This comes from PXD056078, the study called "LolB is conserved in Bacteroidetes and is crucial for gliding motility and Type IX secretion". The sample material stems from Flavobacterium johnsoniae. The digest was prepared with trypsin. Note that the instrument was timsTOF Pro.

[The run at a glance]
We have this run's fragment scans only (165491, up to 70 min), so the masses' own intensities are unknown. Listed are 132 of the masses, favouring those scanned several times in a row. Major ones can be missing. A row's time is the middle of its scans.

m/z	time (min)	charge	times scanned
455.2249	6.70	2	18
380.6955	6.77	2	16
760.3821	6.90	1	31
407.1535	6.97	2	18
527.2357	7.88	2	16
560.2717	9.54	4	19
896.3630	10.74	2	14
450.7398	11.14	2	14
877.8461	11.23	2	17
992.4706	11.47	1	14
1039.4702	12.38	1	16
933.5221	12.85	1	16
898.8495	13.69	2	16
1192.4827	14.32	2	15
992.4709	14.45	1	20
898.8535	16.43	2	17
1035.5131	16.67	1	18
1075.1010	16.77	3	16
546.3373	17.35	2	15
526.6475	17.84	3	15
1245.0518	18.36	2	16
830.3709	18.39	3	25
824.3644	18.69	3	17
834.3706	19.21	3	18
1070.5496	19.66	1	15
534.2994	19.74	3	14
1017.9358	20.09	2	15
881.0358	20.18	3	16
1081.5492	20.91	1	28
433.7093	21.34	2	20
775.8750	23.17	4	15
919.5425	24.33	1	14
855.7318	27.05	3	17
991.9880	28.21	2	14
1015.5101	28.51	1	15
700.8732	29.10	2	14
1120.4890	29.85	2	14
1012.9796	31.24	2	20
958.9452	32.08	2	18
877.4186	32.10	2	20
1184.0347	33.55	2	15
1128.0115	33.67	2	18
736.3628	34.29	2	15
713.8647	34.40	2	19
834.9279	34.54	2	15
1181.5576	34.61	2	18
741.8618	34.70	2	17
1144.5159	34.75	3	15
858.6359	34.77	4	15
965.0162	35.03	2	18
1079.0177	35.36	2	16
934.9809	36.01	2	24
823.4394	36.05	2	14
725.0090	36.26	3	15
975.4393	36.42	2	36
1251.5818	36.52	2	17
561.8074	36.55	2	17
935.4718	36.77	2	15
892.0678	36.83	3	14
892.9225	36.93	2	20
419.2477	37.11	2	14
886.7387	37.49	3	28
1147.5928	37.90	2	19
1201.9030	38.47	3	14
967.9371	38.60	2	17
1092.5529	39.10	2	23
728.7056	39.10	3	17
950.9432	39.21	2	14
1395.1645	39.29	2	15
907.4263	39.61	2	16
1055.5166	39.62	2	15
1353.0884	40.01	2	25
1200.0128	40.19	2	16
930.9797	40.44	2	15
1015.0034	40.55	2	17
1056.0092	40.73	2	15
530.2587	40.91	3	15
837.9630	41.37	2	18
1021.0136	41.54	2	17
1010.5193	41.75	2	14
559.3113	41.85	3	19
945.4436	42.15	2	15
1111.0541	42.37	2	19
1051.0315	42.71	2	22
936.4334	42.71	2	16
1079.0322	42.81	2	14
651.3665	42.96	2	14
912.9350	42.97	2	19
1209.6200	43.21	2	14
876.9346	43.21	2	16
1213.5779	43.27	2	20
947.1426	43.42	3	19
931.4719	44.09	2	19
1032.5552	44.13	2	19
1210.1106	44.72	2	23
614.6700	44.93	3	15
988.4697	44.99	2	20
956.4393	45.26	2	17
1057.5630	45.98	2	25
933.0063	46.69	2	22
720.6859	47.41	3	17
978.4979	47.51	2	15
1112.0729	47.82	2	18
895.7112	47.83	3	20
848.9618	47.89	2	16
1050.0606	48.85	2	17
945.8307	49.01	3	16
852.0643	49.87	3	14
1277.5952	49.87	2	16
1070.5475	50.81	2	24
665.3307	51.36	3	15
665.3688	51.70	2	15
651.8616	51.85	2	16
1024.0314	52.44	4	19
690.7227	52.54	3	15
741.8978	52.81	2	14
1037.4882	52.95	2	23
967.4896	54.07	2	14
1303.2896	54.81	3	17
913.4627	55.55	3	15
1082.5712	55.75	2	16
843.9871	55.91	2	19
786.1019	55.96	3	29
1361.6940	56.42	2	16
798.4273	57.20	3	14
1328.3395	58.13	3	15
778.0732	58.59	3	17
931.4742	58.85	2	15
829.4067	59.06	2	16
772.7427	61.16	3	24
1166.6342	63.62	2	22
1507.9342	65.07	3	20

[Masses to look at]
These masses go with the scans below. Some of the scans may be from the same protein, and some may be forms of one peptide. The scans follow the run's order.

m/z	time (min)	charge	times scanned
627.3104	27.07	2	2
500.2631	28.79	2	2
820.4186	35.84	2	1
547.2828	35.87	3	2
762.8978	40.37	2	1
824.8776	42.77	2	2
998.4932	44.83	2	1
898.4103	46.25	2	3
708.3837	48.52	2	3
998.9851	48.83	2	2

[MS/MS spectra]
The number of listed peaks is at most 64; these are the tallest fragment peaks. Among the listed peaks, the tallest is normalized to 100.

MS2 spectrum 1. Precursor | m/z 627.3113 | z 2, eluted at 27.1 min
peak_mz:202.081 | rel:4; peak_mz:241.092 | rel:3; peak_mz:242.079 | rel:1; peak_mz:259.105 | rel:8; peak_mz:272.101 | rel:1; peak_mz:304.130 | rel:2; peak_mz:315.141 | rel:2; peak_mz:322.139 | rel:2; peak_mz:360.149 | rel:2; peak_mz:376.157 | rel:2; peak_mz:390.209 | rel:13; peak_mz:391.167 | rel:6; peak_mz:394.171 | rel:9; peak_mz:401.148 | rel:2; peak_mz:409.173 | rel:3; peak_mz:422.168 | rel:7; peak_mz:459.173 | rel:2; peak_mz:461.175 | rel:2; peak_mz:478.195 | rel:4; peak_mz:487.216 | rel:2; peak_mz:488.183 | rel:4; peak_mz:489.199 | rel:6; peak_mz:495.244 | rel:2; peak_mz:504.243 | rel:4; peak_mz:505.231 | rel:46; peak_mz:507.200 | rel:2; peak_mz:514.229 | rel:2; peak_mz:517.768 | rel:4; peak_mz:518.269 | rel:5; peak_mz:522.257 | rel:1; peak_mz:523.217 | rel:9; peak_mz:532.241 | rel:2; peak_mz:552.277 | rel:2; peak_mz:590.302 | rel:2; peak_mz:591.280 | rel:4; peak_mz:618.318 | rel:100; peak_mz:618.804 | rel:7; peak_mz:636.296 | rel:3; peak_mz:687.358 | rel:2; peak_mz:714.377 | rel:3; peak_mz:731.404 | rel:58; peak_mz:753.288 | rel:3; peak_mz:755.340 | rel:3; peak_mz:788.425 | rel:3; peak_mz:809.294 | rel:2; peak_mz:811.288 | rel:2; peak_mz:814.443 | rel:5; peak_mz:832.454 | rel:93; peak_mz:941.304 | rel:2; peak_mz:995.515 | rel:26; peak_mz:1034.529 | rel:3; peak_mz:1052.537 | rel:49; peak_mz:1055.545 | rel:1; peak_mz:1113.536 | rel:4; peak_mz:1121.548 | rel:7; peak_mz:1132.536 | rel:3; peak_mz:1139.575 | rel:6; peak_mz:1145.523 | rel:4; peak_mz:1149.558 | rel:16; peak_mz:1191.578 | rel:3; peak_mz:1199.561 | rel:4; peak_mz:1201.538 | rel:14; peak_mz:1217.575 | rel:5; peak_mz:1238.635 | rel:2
Fragment annotation: 618.318 y5+ | 832.454 y7+ | 731.404 y6+ | 1052.537 y9+ | 505.231 y4+ | 995.515 y8+ | 390.209 y3+ | 523.217 b5+ | 394.171 a4+ | 259.105 b3+ | 1121.548 y10-H2O+ | 618.804 prec-NH3++ | 422.168 b4+ | 1139.575 y10+ | 814.443 y7-H2O+ | 518.269 y9-NH3++ | 202.081 b2+ | 517.768 y9-H2O++ | 714.377 y6-NH3+ | 636.296 b6+ | 241.092 b3-H2O+ | 1034.529 y9-H2O+ | 409.173 internal SGYT | 322.139 internal GYT | 304.130 internal GYT-H2O | 242.079 b3-NH3+
Candidate: NSGYTILDNTR
ID confidence: high
Protein: TonB-dependent transporter Oar-like beta-barrel domain-containing protein (Fjoh_3841, A5FD66)

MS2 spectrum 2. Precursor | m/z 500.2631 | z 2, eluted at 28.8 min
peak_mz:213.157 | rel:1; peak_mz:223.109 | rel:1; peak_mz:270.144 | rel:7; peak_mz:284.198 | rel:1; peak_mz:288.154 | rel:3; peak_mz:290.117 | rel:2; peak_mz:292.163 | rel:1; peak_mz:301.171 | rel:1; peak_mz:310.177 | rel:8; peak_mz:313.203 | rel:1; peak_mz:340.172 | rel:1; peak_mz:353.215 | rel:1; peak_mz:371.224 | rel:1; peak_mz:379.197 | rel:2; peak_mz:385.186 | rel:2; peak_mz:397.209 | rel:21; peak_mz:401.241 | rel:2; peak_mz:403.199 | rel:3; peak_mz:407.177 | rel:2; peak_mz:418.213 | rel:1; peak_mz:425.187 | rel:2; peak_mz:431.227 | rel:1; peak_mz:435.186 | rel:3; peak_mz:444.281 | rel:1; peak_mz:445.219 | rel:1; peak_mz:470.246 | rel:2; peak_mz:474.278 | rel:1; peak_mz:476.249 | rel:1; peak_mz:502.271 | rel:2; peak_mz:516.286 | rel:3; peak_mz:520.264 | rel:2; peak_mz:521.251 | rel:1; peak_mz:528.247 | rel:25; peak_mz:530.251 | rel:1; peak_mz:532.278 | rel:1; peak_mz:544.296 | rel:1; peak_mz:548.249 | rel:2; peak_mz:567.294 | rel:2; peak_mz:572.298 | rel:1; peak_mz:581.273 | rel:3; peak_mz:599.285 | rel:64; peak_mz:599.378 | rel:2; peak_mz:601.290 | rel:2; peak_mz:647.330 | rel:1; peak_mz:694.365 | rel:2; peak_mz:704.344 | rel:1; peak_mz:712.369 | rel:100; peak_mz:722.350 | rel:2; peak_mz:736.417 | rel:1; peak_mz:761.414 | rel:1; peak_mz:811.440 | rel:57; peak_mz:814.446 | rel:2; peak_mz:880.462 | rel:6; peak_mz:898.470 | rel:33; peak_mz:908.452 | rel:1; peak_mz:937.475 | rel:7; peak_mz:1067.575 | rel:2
Fragment annotation: 712.369 y6+ | 599.285 y5+ | 811.440 y7+ | 898.470 y8+ | 528.247 y4+ | 397.209 y3+ | 310.177 y2+ | 270.144 b3-H2O+ | 880.462 y8-H2O+ | 288.154 b3+ | 403.199 internal LAMS | 581.273 y5-H2O+ | 379.197 y3-H2O+ | 694.365 y6-H2O+ | 401.241 b4+ | 290.117 internal AMS | 292.163 y2-H2O+ | 284.198 internal VLA
Candidate: TSVLAMSYK
ID confidence: high
Protein: TonB-dependent transporter Oar-like beta-barrel domain-containing protein (Fjoh_3841, A5FD66)

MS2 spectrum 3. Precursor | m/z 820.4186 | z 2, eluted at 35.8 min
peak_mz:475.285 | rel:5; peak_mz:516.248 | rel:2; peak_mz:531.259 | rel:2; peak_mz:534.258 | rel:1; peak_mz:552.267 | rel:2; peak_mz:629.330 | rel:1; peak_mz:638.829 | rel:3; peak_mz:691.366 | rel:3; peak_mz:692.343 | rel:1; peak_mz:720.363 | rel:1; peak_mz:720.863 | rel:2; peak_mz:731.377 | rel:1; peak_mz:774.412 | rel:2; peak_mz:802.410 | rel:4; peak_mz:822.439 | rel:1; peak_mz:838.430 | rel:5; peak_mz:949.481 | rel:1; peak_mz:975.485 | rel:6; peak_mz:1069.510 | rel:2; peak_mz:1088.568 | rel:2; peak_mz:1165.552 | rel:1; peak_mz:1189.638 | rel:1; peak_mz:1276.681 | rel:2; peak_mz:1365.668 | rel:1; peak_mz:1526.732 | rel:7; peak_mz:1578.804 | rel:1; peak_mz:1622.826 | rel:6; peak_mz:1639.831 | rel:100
Fragment annotation: 1639.831 prec+ | 1526.732 y13+ | 975.485 y8+ | 838.430 y7+ | 475.285 y4+ | 802.410 b7+ | 691.366 y6+ | 638.829 y11++ | 720.863 y12++ isotope | 1088.568 y9+ | 774.412 a7+ | 552.267 b5+ | 1189.638 y10+ | 949.481 b8+ | 1165.552 b10+ | 720.363 y12++ | 534.258 b5-H2O+
Candidate: LSYSTLHFTDNLTK
ID confidence: high
Protein: TonB-dependent transporter Oar-like beta-barrel domain-containing protein (Fjoh_3841, A5FD66)

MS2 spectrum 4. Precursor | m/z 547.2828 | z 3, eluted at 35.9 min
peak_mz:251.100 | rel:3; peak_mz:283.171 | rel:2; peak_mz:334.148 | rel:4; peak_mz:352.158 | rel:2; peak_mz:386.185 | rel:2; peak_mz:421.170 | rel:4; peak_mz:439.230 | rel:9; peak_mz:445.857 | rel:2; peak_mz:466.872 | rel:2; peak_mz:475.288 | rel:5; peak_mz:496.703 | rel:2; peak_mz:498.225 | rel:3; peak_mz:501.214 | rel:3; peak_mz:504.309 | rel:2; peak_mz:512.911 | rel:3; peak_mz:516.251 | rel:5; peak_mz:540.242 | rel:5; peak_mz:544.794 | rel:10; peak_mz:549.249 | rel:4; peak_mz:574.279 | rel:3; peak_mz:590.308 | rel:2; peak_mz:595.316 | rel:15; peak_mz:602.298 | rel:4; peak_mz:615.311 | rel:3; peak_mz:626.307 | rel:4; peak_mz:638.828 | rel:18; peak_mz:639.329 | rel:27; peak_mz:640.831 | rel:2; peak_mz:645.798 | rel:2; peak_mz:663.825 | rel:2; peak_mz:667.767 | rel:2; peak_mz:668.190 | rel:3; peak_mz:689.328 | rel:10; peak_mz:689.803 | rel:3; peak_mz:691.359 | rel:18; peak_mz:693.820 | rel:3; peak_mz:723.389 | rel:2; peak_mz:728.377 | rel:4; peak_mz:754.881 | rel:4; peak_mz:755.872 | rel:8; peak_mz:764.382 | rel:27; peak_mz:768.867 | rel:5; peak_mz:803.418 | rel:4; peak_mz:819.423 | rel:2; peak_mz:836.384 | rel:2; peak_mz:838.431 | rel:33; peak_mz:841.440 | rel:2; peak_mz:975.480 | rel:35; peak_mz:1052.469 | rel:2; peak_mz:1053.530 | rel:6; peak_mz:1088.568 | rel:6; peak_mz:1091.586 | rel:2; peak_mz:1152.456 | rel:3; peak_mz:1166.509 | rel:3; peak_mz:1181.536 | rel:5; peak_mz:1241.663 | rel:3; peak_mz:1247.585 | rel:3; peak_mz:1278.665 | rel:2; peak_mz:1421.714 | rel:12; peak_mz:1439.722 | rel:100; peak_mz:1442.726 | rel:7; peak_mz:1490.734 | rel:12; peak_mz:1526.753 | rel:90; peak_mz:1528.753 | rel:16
The same neutral mass as scan 3, in a different charge state and at about the same time. Recurring here: that scan's y4+, y6+, y7+, y8+, y9+, y11++ and y13+.
Fragment annotation: 1439.722 y12+ | 1526.753 y13+ | 975.480 y8+ | 838.431 y7+ | 639.329 y11++ isotope | 691.359 y6+ | 638.828 y11++ | 595.316 y10++ | 1421.714 y12-H2O+ | 544.794 y9++ | 439.230 internal STLH | 1088.568 y9+ | 475.288 y4+ | 754.881 y13-H2O++ | 574.279 b10-H2O++ | 590.308 y5+ | 386.185 internal HFT
Candidate: LSYSTLHFTDNLTK
ID confidence: high
Protein: TonB-dependent transporter Oar-like beta-barrel domain-containing protein (Fjoh_3841, A5FD66)

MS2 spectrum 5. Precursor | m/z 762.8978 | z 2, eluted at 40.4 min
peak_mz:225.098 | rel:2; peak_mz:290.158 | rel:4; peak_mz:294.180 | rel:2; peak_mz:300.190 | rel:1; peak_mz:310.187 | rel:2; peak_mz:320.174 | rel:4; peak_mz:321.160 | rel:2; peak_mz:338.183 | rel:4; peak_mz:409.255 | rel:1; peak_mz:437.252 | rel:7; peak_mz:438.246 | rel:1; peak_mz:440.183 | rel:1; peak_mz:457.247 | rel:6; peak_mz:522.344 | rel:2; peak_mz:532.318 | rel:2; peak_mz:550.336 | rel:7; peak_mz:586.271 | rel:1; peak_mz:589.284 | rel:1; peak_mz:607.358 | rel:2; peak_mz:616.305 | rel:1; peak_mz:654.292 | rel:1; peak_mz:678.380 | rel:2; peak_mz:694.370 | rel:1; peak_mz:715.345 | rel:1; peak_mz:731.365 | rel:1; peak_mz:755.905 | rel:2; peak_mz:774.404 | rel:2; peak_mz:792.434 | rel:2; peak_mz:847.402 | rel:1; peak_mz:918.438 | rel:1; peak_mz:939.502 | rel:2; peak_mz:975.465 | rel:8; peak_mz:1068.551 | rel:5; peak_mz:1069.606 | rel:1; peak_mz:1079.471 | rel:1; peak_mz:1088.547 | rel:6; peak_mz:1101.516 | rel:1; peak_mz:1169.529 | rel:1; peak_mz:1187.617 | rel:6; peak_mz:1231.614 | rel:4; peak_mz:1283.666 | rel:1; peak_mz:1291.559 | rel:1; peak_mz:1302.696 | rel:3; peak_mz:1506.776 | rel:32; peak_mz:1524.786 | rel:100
Fragment annotation: 1524.786 prec+ | 975.465 y8+ | 437.252 b4+ | 550.336 b5+ | 1088.547 y9+ | 457.247 y3+ | 1187.617 y10+ | 1068.551 b10+ | 338.183 b3+ | 320.174 b3-H2O+ | 1231.614 b11+ | 522.344 a5+ | 532.318 b5-H2O+ | 939.502 b9+ | 294.180 y2+ | 225.098 b2+ | 792.434 b8+ | 607.358 b6+ | 310.187 a3+ | 409.255 a4+ | 847.402 y6+ | 694.370 y12++ | 918.438 y7+ | 440.183 internal FEY | 300.190 internal SIV | 715.345 y5-H2O+ | 616.305 b11++ | 1283.666 y11-NH3+
Candidate: HSIVLGANFEYFK
ID confidence: high
Protein: TonB-dependent transporter Oar-like beta-barrel domain-containing protein (Fjoh_3841, A5FD66)

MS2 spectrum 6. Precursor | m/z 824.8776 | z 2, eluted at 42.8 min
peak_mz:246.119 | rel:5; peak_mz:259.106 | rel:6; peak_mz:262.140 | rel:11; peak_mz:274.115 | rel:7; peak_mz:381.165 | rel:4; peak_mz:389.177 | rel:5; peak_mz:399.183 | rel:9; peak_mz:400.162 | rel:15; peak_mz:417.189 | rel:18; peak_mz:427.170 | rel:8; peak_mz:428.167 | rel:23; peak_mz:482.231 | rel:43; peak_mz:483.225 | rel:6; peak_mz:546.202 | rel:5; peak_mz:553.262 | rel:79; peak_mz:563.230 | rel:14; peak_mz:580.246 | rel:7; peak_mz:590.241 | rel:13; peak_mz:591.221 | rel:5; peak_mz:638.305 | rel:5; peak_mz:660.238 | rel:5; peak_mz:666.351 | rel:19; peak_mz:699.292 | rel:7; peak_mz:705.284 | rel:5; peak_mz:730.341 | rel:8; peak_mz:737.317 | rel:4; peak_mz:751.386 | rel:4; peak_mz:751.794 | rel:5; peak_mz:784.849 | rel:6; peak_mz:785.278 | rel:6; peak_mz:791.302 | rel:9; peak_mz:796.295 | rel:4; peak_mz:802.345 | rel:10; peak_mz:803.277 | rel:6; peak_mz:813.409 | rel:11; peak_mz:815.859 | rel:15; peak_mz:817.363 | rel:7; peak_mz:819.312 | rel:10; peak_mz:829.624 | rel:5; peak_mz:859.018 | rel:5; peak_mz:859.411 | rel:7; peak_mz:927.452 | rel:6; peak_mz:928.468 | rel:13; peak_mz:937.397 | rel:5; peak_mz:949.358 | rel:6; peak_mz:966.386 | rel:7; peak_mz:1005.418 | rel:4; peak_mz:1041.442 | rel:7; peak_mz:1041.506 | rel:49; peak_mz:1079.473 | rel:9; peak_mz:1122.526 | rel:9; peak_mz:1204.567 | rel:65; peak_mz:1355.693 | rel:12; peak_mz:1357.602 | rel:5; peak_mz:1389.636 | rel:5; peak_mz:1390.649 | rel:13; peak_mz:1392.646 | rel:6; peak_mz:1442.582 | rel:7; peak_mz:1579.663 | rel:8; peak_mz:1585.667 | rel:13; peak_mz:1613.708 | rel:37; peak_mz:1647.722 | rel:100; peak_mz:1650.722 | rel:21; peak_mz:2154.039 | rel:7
Fragment annotation: 553.262 y5+ | 1204.567 y10+ | 1041.506 y9+ | 482.231 y4+ | 666.351 y6+ | 815.859 prec-H2O++ | 590.241 b5-H2O+ | 1390.649 y11+ | 262.140 y2+ | 813.409 y7+ | 819.312 b7-NH3+ | 1079.473 b9-NH3+ | 427.170 b4-H2O+ | 730.341 y12-H2O++ | 966.386 b8-NH3+ | 927.452 y8+ | 259.106 b3+ | 591.221 b5-NH3+
Candidate: GNSWYNNFIAGYDK
ID confidence: high
Protein: TonB-dependent transporter Oar-like beta-barrel domain-containing protein (Fjoh_3841, A5FD66)

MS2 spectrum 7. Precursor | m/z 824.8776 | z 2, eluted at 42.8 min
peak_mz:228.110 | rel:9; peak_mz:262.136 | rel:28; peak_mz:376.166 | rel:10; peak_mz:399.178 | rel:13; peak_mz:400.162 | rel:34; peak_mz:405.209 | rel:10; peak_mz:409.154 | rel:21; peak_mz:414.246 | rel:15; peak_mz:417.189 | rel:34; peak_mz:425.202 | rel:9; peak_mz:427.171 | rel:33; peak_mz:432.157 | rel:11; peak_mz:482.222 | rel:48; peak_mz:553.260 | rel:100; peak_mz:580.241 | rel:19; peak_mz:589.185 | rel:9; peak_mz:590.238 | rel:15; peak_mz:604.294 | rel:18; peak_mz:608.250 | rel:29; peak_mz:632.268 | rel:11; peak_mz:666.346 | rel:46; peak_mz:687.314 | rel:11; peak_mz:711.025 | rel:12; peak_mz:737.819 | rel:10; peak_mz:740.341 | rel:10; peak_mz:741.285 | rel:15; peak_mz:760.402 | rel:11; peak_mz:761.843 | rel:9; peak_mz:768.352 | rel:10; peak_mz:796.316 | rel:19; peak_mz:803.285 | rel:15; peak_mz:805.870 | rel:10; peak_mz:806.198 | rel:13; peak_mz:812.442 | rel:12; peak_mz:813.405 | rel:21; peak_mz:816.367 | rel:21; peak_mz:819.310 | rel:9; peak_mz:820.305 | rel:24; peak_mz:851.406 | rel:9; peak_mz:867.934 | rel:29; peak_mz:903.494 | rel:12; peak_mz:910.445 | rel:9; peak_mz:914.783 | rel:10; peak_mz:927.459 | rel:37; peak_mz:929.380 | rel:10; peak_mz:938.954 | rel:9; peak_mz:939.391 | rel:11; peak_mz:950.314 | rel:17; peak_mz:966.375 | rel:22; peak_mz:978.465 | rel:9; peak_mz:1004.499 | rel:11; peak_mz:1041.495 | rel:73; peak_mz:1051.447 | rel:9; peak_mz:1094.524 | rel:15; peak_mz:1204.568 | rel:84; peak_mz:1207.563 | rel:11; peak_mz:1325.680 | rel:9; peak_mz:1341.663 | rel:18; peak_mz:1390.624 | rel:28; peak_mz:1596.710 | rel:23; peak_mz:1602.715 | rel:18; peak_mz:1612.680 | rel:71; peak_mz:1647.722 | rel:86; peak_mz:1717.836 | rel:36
The same precursor as scan 6 and at about the same time. Recurring here: that scan's y4+, y5+, y6+, y7+, y8+, y9+, y10+ and y11+.
Fragment annotation: 553.260 y5+ | 1204.568 y10+ | 1041.495 y9+ | 482.222 y4+ | 666.346 y6+ | 927.459 y8+ | 427.171 b4-H2O+ | 608.250 b5+ | 262.136 y2+ | 1390.624 y11+ | 966.375 b8-NH3+ | 816.367 prec-NH3++ | 813.405 y7+ | 590.238 b5-H2O+ | 687.314 y11-NH3++ | 405.209 internal IAGY | 819.310 b7-NH3+ | 425.202 y3+ | 910.445 y8-NH3+
Candidate: GNSWYNNFIAGYDK
ID confidence: high
Protein: TonB-dependent transporter Oar-like beta-barrel domain-containing protein (Fjoh_3841, A5FD66)

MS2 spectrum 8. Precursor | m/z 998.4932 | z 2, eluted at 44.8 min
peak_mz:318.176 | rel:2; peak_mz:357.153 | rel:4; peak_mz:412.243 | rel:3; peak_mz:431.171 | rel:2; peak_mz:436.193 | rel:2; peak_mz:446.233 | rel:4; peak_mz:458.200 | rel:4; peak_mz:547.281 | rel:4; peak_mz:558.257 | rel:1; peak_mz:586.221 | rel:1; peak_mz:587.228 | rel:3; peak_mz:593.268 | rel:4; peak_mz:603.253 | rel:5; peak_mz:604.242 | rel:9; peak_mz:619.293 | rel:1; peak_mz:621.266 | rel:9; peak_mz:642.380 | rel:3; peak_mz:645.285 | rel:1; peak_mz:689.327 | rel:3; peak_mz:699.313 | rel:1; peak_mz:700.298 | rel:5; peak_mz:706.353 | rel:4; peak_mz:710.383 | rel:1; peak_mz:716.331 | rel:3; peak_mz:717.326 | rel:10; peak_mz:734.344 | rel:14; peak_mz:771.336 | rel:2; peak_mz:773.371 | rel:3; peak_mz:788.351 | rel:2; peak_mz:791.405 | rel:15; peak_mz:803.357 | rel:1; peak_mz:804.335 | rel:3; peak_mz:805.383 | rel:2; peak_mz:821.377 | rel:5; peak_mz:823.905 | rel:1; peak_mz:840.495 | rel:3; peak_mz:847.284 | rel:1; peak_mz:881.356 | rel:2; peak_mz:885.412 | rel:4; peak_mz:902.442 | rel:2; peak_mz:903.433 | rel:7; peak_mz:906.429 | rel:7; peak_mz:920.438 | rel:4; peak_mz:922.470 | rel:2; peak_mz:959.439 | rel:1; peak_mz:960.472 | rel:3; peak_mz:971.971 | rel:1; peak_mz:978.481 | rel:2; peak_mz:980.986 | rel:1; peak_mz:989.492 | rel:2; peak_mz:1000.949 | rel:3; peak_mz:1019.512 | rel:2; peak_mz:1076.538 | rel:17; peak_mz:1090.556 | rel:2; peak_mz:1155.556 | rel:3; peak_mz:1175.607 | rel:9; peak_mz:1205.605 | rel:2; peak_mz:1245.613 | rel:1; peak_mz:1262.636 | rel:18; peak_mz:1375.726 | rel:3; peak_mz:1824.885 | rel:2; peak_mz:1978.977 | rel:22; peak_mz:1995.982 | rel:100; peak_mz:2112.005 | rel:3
Fragment annotation: 1995.982 prec+ | 1262.636 y12+ | 1076.538 y10+ | 791.405 y7+ | 734.344 b7+ | 717.326 b7-NH3+ | 604.242 b6-NH3+ | 621.266 b6+ | 1175.607 y11+ | 906.429 y8+ | 903.433 b9-NH3+ | 821.377 b8+ | 603.253 b6-H2O+ | 593.268 a6+ | 706.353 a7+ | 547.281 y5+ | 458.200 b5+ | 920.438 b9+ | 357.153 b4+ | 446.233 y4+ | 1375.726 y13+ | 716.331 b7-H2O+ | 1824.885 y17+ | 902.442 b9-H2O+ | 989.492 prec-H2O++ | 1019.512 y9+ | 1090.556 b11+ | 318.176 y3+ | 959.439 b10-H2O+ | 1245.613 y12-NH3+ | 803.357 b8-H2O+
Candidate: NGANTYISVGLDPFTQGNK
ID confidence: high
Protein: TonB-dependent transporter Oar-like beta-barrel domain-containing protein (Fjoh_3841, A5FD66)

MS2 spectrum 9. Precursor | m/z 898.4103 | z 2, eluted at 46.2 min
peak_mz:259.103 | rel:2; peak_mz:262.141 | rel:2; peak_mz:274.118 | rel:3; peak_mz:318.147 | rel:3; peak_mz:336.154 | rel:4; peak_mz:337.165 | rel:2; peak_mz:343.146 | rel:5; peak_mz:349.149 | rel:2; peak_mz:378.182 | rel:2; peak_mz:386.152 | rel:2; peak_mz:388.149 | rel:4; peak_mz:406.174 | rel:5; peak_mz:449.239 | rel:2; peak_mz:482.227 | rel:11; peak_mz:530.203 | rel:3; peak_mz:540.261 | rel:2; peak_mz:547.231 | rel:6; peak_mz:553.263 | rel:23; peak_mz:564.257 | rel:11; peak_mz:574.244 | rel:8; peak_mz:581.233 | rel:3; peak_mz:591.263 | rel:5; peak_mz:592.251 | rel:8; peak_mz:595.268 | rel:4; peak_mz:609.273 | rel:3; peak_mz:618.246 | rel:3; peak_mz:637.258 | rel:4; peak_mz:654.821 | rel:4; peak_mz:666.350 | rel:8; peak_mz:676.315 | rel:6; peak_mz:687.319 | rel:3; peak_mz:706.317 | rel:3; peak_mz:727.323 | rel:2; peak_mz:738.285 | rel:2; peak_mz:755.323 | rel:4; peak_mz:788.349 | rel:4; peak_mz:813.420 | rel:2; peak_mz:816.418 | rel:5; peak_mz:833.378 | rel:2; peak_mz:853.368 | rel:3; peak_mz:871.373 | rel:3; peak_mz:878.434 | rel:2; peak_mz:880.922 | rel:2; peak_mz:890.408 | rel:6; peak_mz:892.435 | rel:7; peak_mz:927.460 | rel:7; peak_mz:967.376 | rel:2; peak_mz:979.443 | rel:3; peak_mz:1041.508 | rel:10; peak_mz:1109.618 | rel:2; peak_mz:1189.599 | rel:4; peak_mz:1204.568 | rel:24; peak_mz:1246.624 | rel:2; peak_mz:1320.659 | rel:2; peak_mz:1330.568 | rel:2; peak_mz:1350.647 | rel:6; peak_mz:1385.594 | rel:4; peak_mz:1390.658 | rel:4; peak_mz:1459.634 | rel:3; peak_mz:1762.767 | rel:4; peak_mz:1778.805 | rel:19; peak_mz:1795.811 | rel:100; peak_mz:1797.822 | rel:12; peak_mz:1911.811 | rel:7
Relative to scan 6, the neutral mass is about 147.07 Da heavier. The peaks in common include that scan's y4+, y5+, y6+, y7+, y8+, y9+, y10+ and y11+. Moved by the same mass: that scan's b3+ to 406.174 (b4+ here).
Fragment annotation: 1795.811 prec+ | 1204.568 y10+ | 553.263 y5+ | 482.227 y4+ | 564.257 a5+ | 1041.508 y9+ | 592.251 b5+ | 574.244 b5-H2O+ | 666.350 y6+ | 927.460 y8+ | 406.174 b4+ | 1390.658 y11+ | 755.323 b6+ | 687.319 y11-NH3++ | 738.285 b6-NH3+ | 262.141 y2+ | 813.420 y7+ | 259.103 internal GNS | 727.323 a6+ | 378.182 a4+
Candidate: FGNSWYNNFIAGYDK
ID confidence: high
Protein: TonB-dependent transporter Oar-like beta-barrel domain-containing protein (Fjoh_3841, A5FD66)

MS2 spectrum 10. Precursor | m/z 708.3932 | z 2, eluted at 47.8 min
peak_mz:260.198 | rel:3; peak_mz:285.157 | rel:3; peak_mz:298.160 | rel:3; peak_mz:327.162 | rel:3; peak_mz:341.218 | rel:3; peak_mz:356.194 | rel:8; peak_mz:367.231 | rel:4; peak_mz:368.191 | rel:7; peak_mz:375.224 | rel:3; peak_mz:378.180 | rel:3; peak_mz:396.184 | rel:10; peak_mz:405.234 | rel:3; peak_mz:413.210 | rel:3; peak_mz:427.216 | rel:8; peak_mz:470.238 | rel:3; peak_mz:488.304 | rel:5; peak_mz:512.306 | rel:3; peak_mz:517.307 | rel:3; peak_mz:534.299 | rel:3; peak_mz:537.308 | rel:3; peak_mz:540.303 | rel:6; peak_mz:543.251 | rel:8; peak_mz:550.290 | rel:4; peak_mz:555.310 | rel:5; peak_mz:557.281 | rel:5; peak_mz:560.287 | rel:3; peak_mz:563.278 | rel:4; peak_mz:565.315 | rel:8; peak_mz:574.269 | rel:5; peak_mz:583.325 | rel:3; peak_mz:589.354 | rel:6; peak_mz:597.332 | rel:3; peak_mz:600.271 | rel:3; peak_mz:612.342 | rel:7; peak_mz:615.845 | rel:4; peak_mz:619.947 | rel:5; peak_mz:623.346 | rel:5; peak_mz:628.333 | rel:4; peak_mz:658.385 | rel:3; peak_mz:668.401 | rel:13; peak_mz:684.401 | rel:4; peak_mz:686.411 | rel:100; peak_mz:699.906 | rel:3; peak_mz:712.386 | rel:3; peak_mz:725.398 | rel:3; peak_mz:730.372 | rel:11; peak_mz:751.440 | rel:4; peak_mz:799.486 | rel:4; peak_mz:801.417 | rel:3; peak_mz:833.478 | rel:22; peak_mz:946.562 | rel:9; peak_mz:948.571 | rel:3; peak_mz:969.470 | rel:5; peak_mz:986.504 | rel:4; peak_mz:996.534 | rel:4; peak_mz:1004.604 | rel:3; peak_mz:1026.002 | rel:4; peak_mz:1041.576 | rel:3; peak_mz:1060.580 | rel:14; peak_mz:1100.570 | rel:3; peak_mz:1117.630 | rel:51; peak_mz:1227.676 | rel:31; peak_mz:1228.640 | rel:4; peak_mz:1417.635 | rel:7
Fragment annotation: 686.411 y6+ | 1117.630 y11+ | 1227.676 y12-H2O+ | 833.478 y7+ | 668.401 y6-H2O+ | 396.184 b5-NH3+ | 946.562 y8+ | 356.194 b4+ | 565.315 b7-H2O+ | 589.354 y5+ | 540.303 internal PTIDI | 488.304 y4+ | 623.346 y12++ | 413.210 b5+ | 712.386 b8-H2O+ | 470.238 b6+ | 285.157 internal GGGL | 260.198 y2+ | 1041.576 b11+ | 583.325 b7+ | 375.224 y3+
Candidate: GLQGGGLFPTIDIK
ID confidence: high
Protein: TonB-dependent transporter Oar-like beta-barrel domain-containing protein (Fjoh_3841, A5FD66)

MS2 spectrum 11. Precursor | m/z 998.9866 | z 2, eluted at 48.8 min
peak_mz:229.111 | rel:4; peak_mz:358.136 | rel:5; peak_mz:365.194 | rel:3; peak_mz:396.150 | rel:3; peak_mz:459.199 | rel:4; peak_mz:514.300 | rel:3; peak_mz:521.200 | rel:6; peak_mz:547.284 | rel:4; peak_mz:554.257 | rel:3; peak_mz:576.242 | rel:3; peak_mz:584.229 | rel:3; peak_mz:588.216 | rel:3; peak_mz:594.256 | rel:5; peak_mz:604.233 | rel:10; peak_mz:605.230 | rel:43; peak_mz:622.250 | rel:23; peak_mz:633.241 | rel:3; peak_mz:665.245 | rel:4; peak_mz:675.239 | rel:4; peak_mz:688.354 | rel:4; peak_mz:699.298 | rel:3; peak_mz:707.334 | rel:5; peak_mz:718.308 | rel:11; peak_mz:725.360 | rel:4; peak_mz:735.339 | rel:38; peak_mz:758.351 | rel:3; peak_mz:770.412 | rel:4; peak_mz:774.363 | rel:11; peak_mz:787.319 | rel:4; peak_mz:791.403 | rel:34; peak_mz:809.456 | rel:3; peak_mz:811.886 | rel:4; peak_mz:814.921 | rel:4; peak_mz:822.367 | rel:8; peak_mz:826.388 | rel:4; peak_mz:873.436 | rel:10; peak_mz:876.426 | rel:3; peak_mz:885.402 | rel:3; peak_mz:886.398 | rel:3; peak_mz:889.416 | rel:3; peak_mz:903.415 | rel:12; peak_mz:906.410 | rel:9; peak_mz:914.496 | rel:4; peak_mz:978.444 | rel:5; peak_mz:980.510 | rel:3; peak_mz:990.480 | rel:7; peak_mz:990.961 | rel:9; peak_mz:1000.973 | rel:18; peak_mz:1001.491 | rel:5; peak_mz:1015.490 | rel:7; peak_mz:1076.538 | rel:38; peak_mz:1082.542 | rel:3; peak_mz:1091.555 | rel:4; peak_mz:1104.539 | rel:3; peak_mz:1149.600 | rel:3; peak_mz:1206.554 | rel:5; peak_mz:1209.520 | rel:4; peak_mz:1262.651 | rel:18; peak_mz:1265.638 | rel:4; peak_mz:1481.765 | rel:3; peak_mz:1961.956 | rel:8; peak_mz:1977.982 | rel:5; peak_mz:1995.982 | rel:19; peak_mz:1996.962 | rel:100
Compared with scan 8, the neutral mass is about 0.99 Da heavier. Recurring here: scan 8's y5+, y7+, y10+ and y12+. Moved by the same mass: that scan's b4+ to 358.136, b6+ to 622.250, b7+ to 735.339, b8+ to 822.367, b11+ to 1091.555.
Fragment annotation: 1996.962 prec+ | 605.230 b6-NH3+ | 735.339 b7+ | 1076.538 y10+ | 791.403 y7+ | 622.250 b6+ | 1262.651 y12+ | 903.415 b9-H2O+ | 774.363 y7-NH3+ | 718.308 b7-NH3+ | 604.233 b6-H2O+ | 822.367 b8+ | 990.480 prec-NH3++ | 1001.491 y9-H2O+ | 707.334 a7+ | 978.444 b10+ | 358.136 b4+ | 1206.554 b12+ | 594.256 a6+ | 688.354 y13++ | 547.284 y5+ | 1091.555 b11+ | 889.416 y8-NH3+
Candidate: N[Deamidated]GANTYISVGLDPFTQGNK
ID confidence: medium
Competing matches: NGAN[Deamidated]TYISVGLDPFTQGNK [very low]
Localization is not certain.
Protein: TonB-dependent transporter Oar-like beta-barrel domain-containing protein (Fjoh_3841, A5FD66)

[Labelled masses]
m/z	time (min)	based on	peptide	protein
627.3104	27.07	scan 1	NSGYTILDNTR	TonB-dependent transporter Oar-like beta-barrel domain-containing protein (A5FD66)
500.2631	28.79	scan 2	TSVLAMSYK	TonB-dependent transporter Oar-like beta-barrel domain-containing protein (A5FD66)
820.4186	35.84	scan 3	LSYSTLHFTDNLTK	TonB-dependent transporter Oar-like beta-barrel domain-containing protein (A5FD66)
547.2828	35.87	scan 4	LSYSTLHFTDNLTK	TonB-dependent transporter Oar-like beta-barrel domain-containing protein (A5FD66)
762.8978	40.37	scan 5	HSIVLGANFEYFK	TonB-dependent transporter Oar-like beta-barrel domain-containing protein (A5FD66)
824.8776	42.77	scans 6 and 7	GNSWYNNFIAGYDK	TonB-dependent transporter Oar-like beta-barrel domain-containing protein (A5FD66)
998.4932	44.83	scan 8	NGANTYISVGLDPFTQGNK	TonB-dependent transporter Oar-like beta-barrel domain-containing protein (A5FD66)
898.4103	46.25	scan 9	FGNSWYNNFIAGYDK	TonB-dependent transporter Oar-like beta-barrel domain-containing protein (A5FD66)
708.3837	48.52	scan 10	GLQGGGLFPTIDIK	TonB-dependent transporter Oar-like beta-barrel domain-containing protein (A5FD66)
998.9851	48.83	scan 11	N[Deamidated]GANTYISVGLDPFTQGNK (site uncertain)	TonB-dependent transporter Oar-like beta-barrel domain-containing protein (A5FD66)

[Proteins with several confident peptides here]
- Scans 1, 2, 3, 4, 5, 6, 7, 8, 9, 10 and 11: 8 peptides of TonB-dependent transporter Oar-like beta-barrel domain-containing protein (Fjoh_3841, A5FD66). These scans cover residues 403-422, 432-446, 452-498 and 503-515 of its 1105 residues.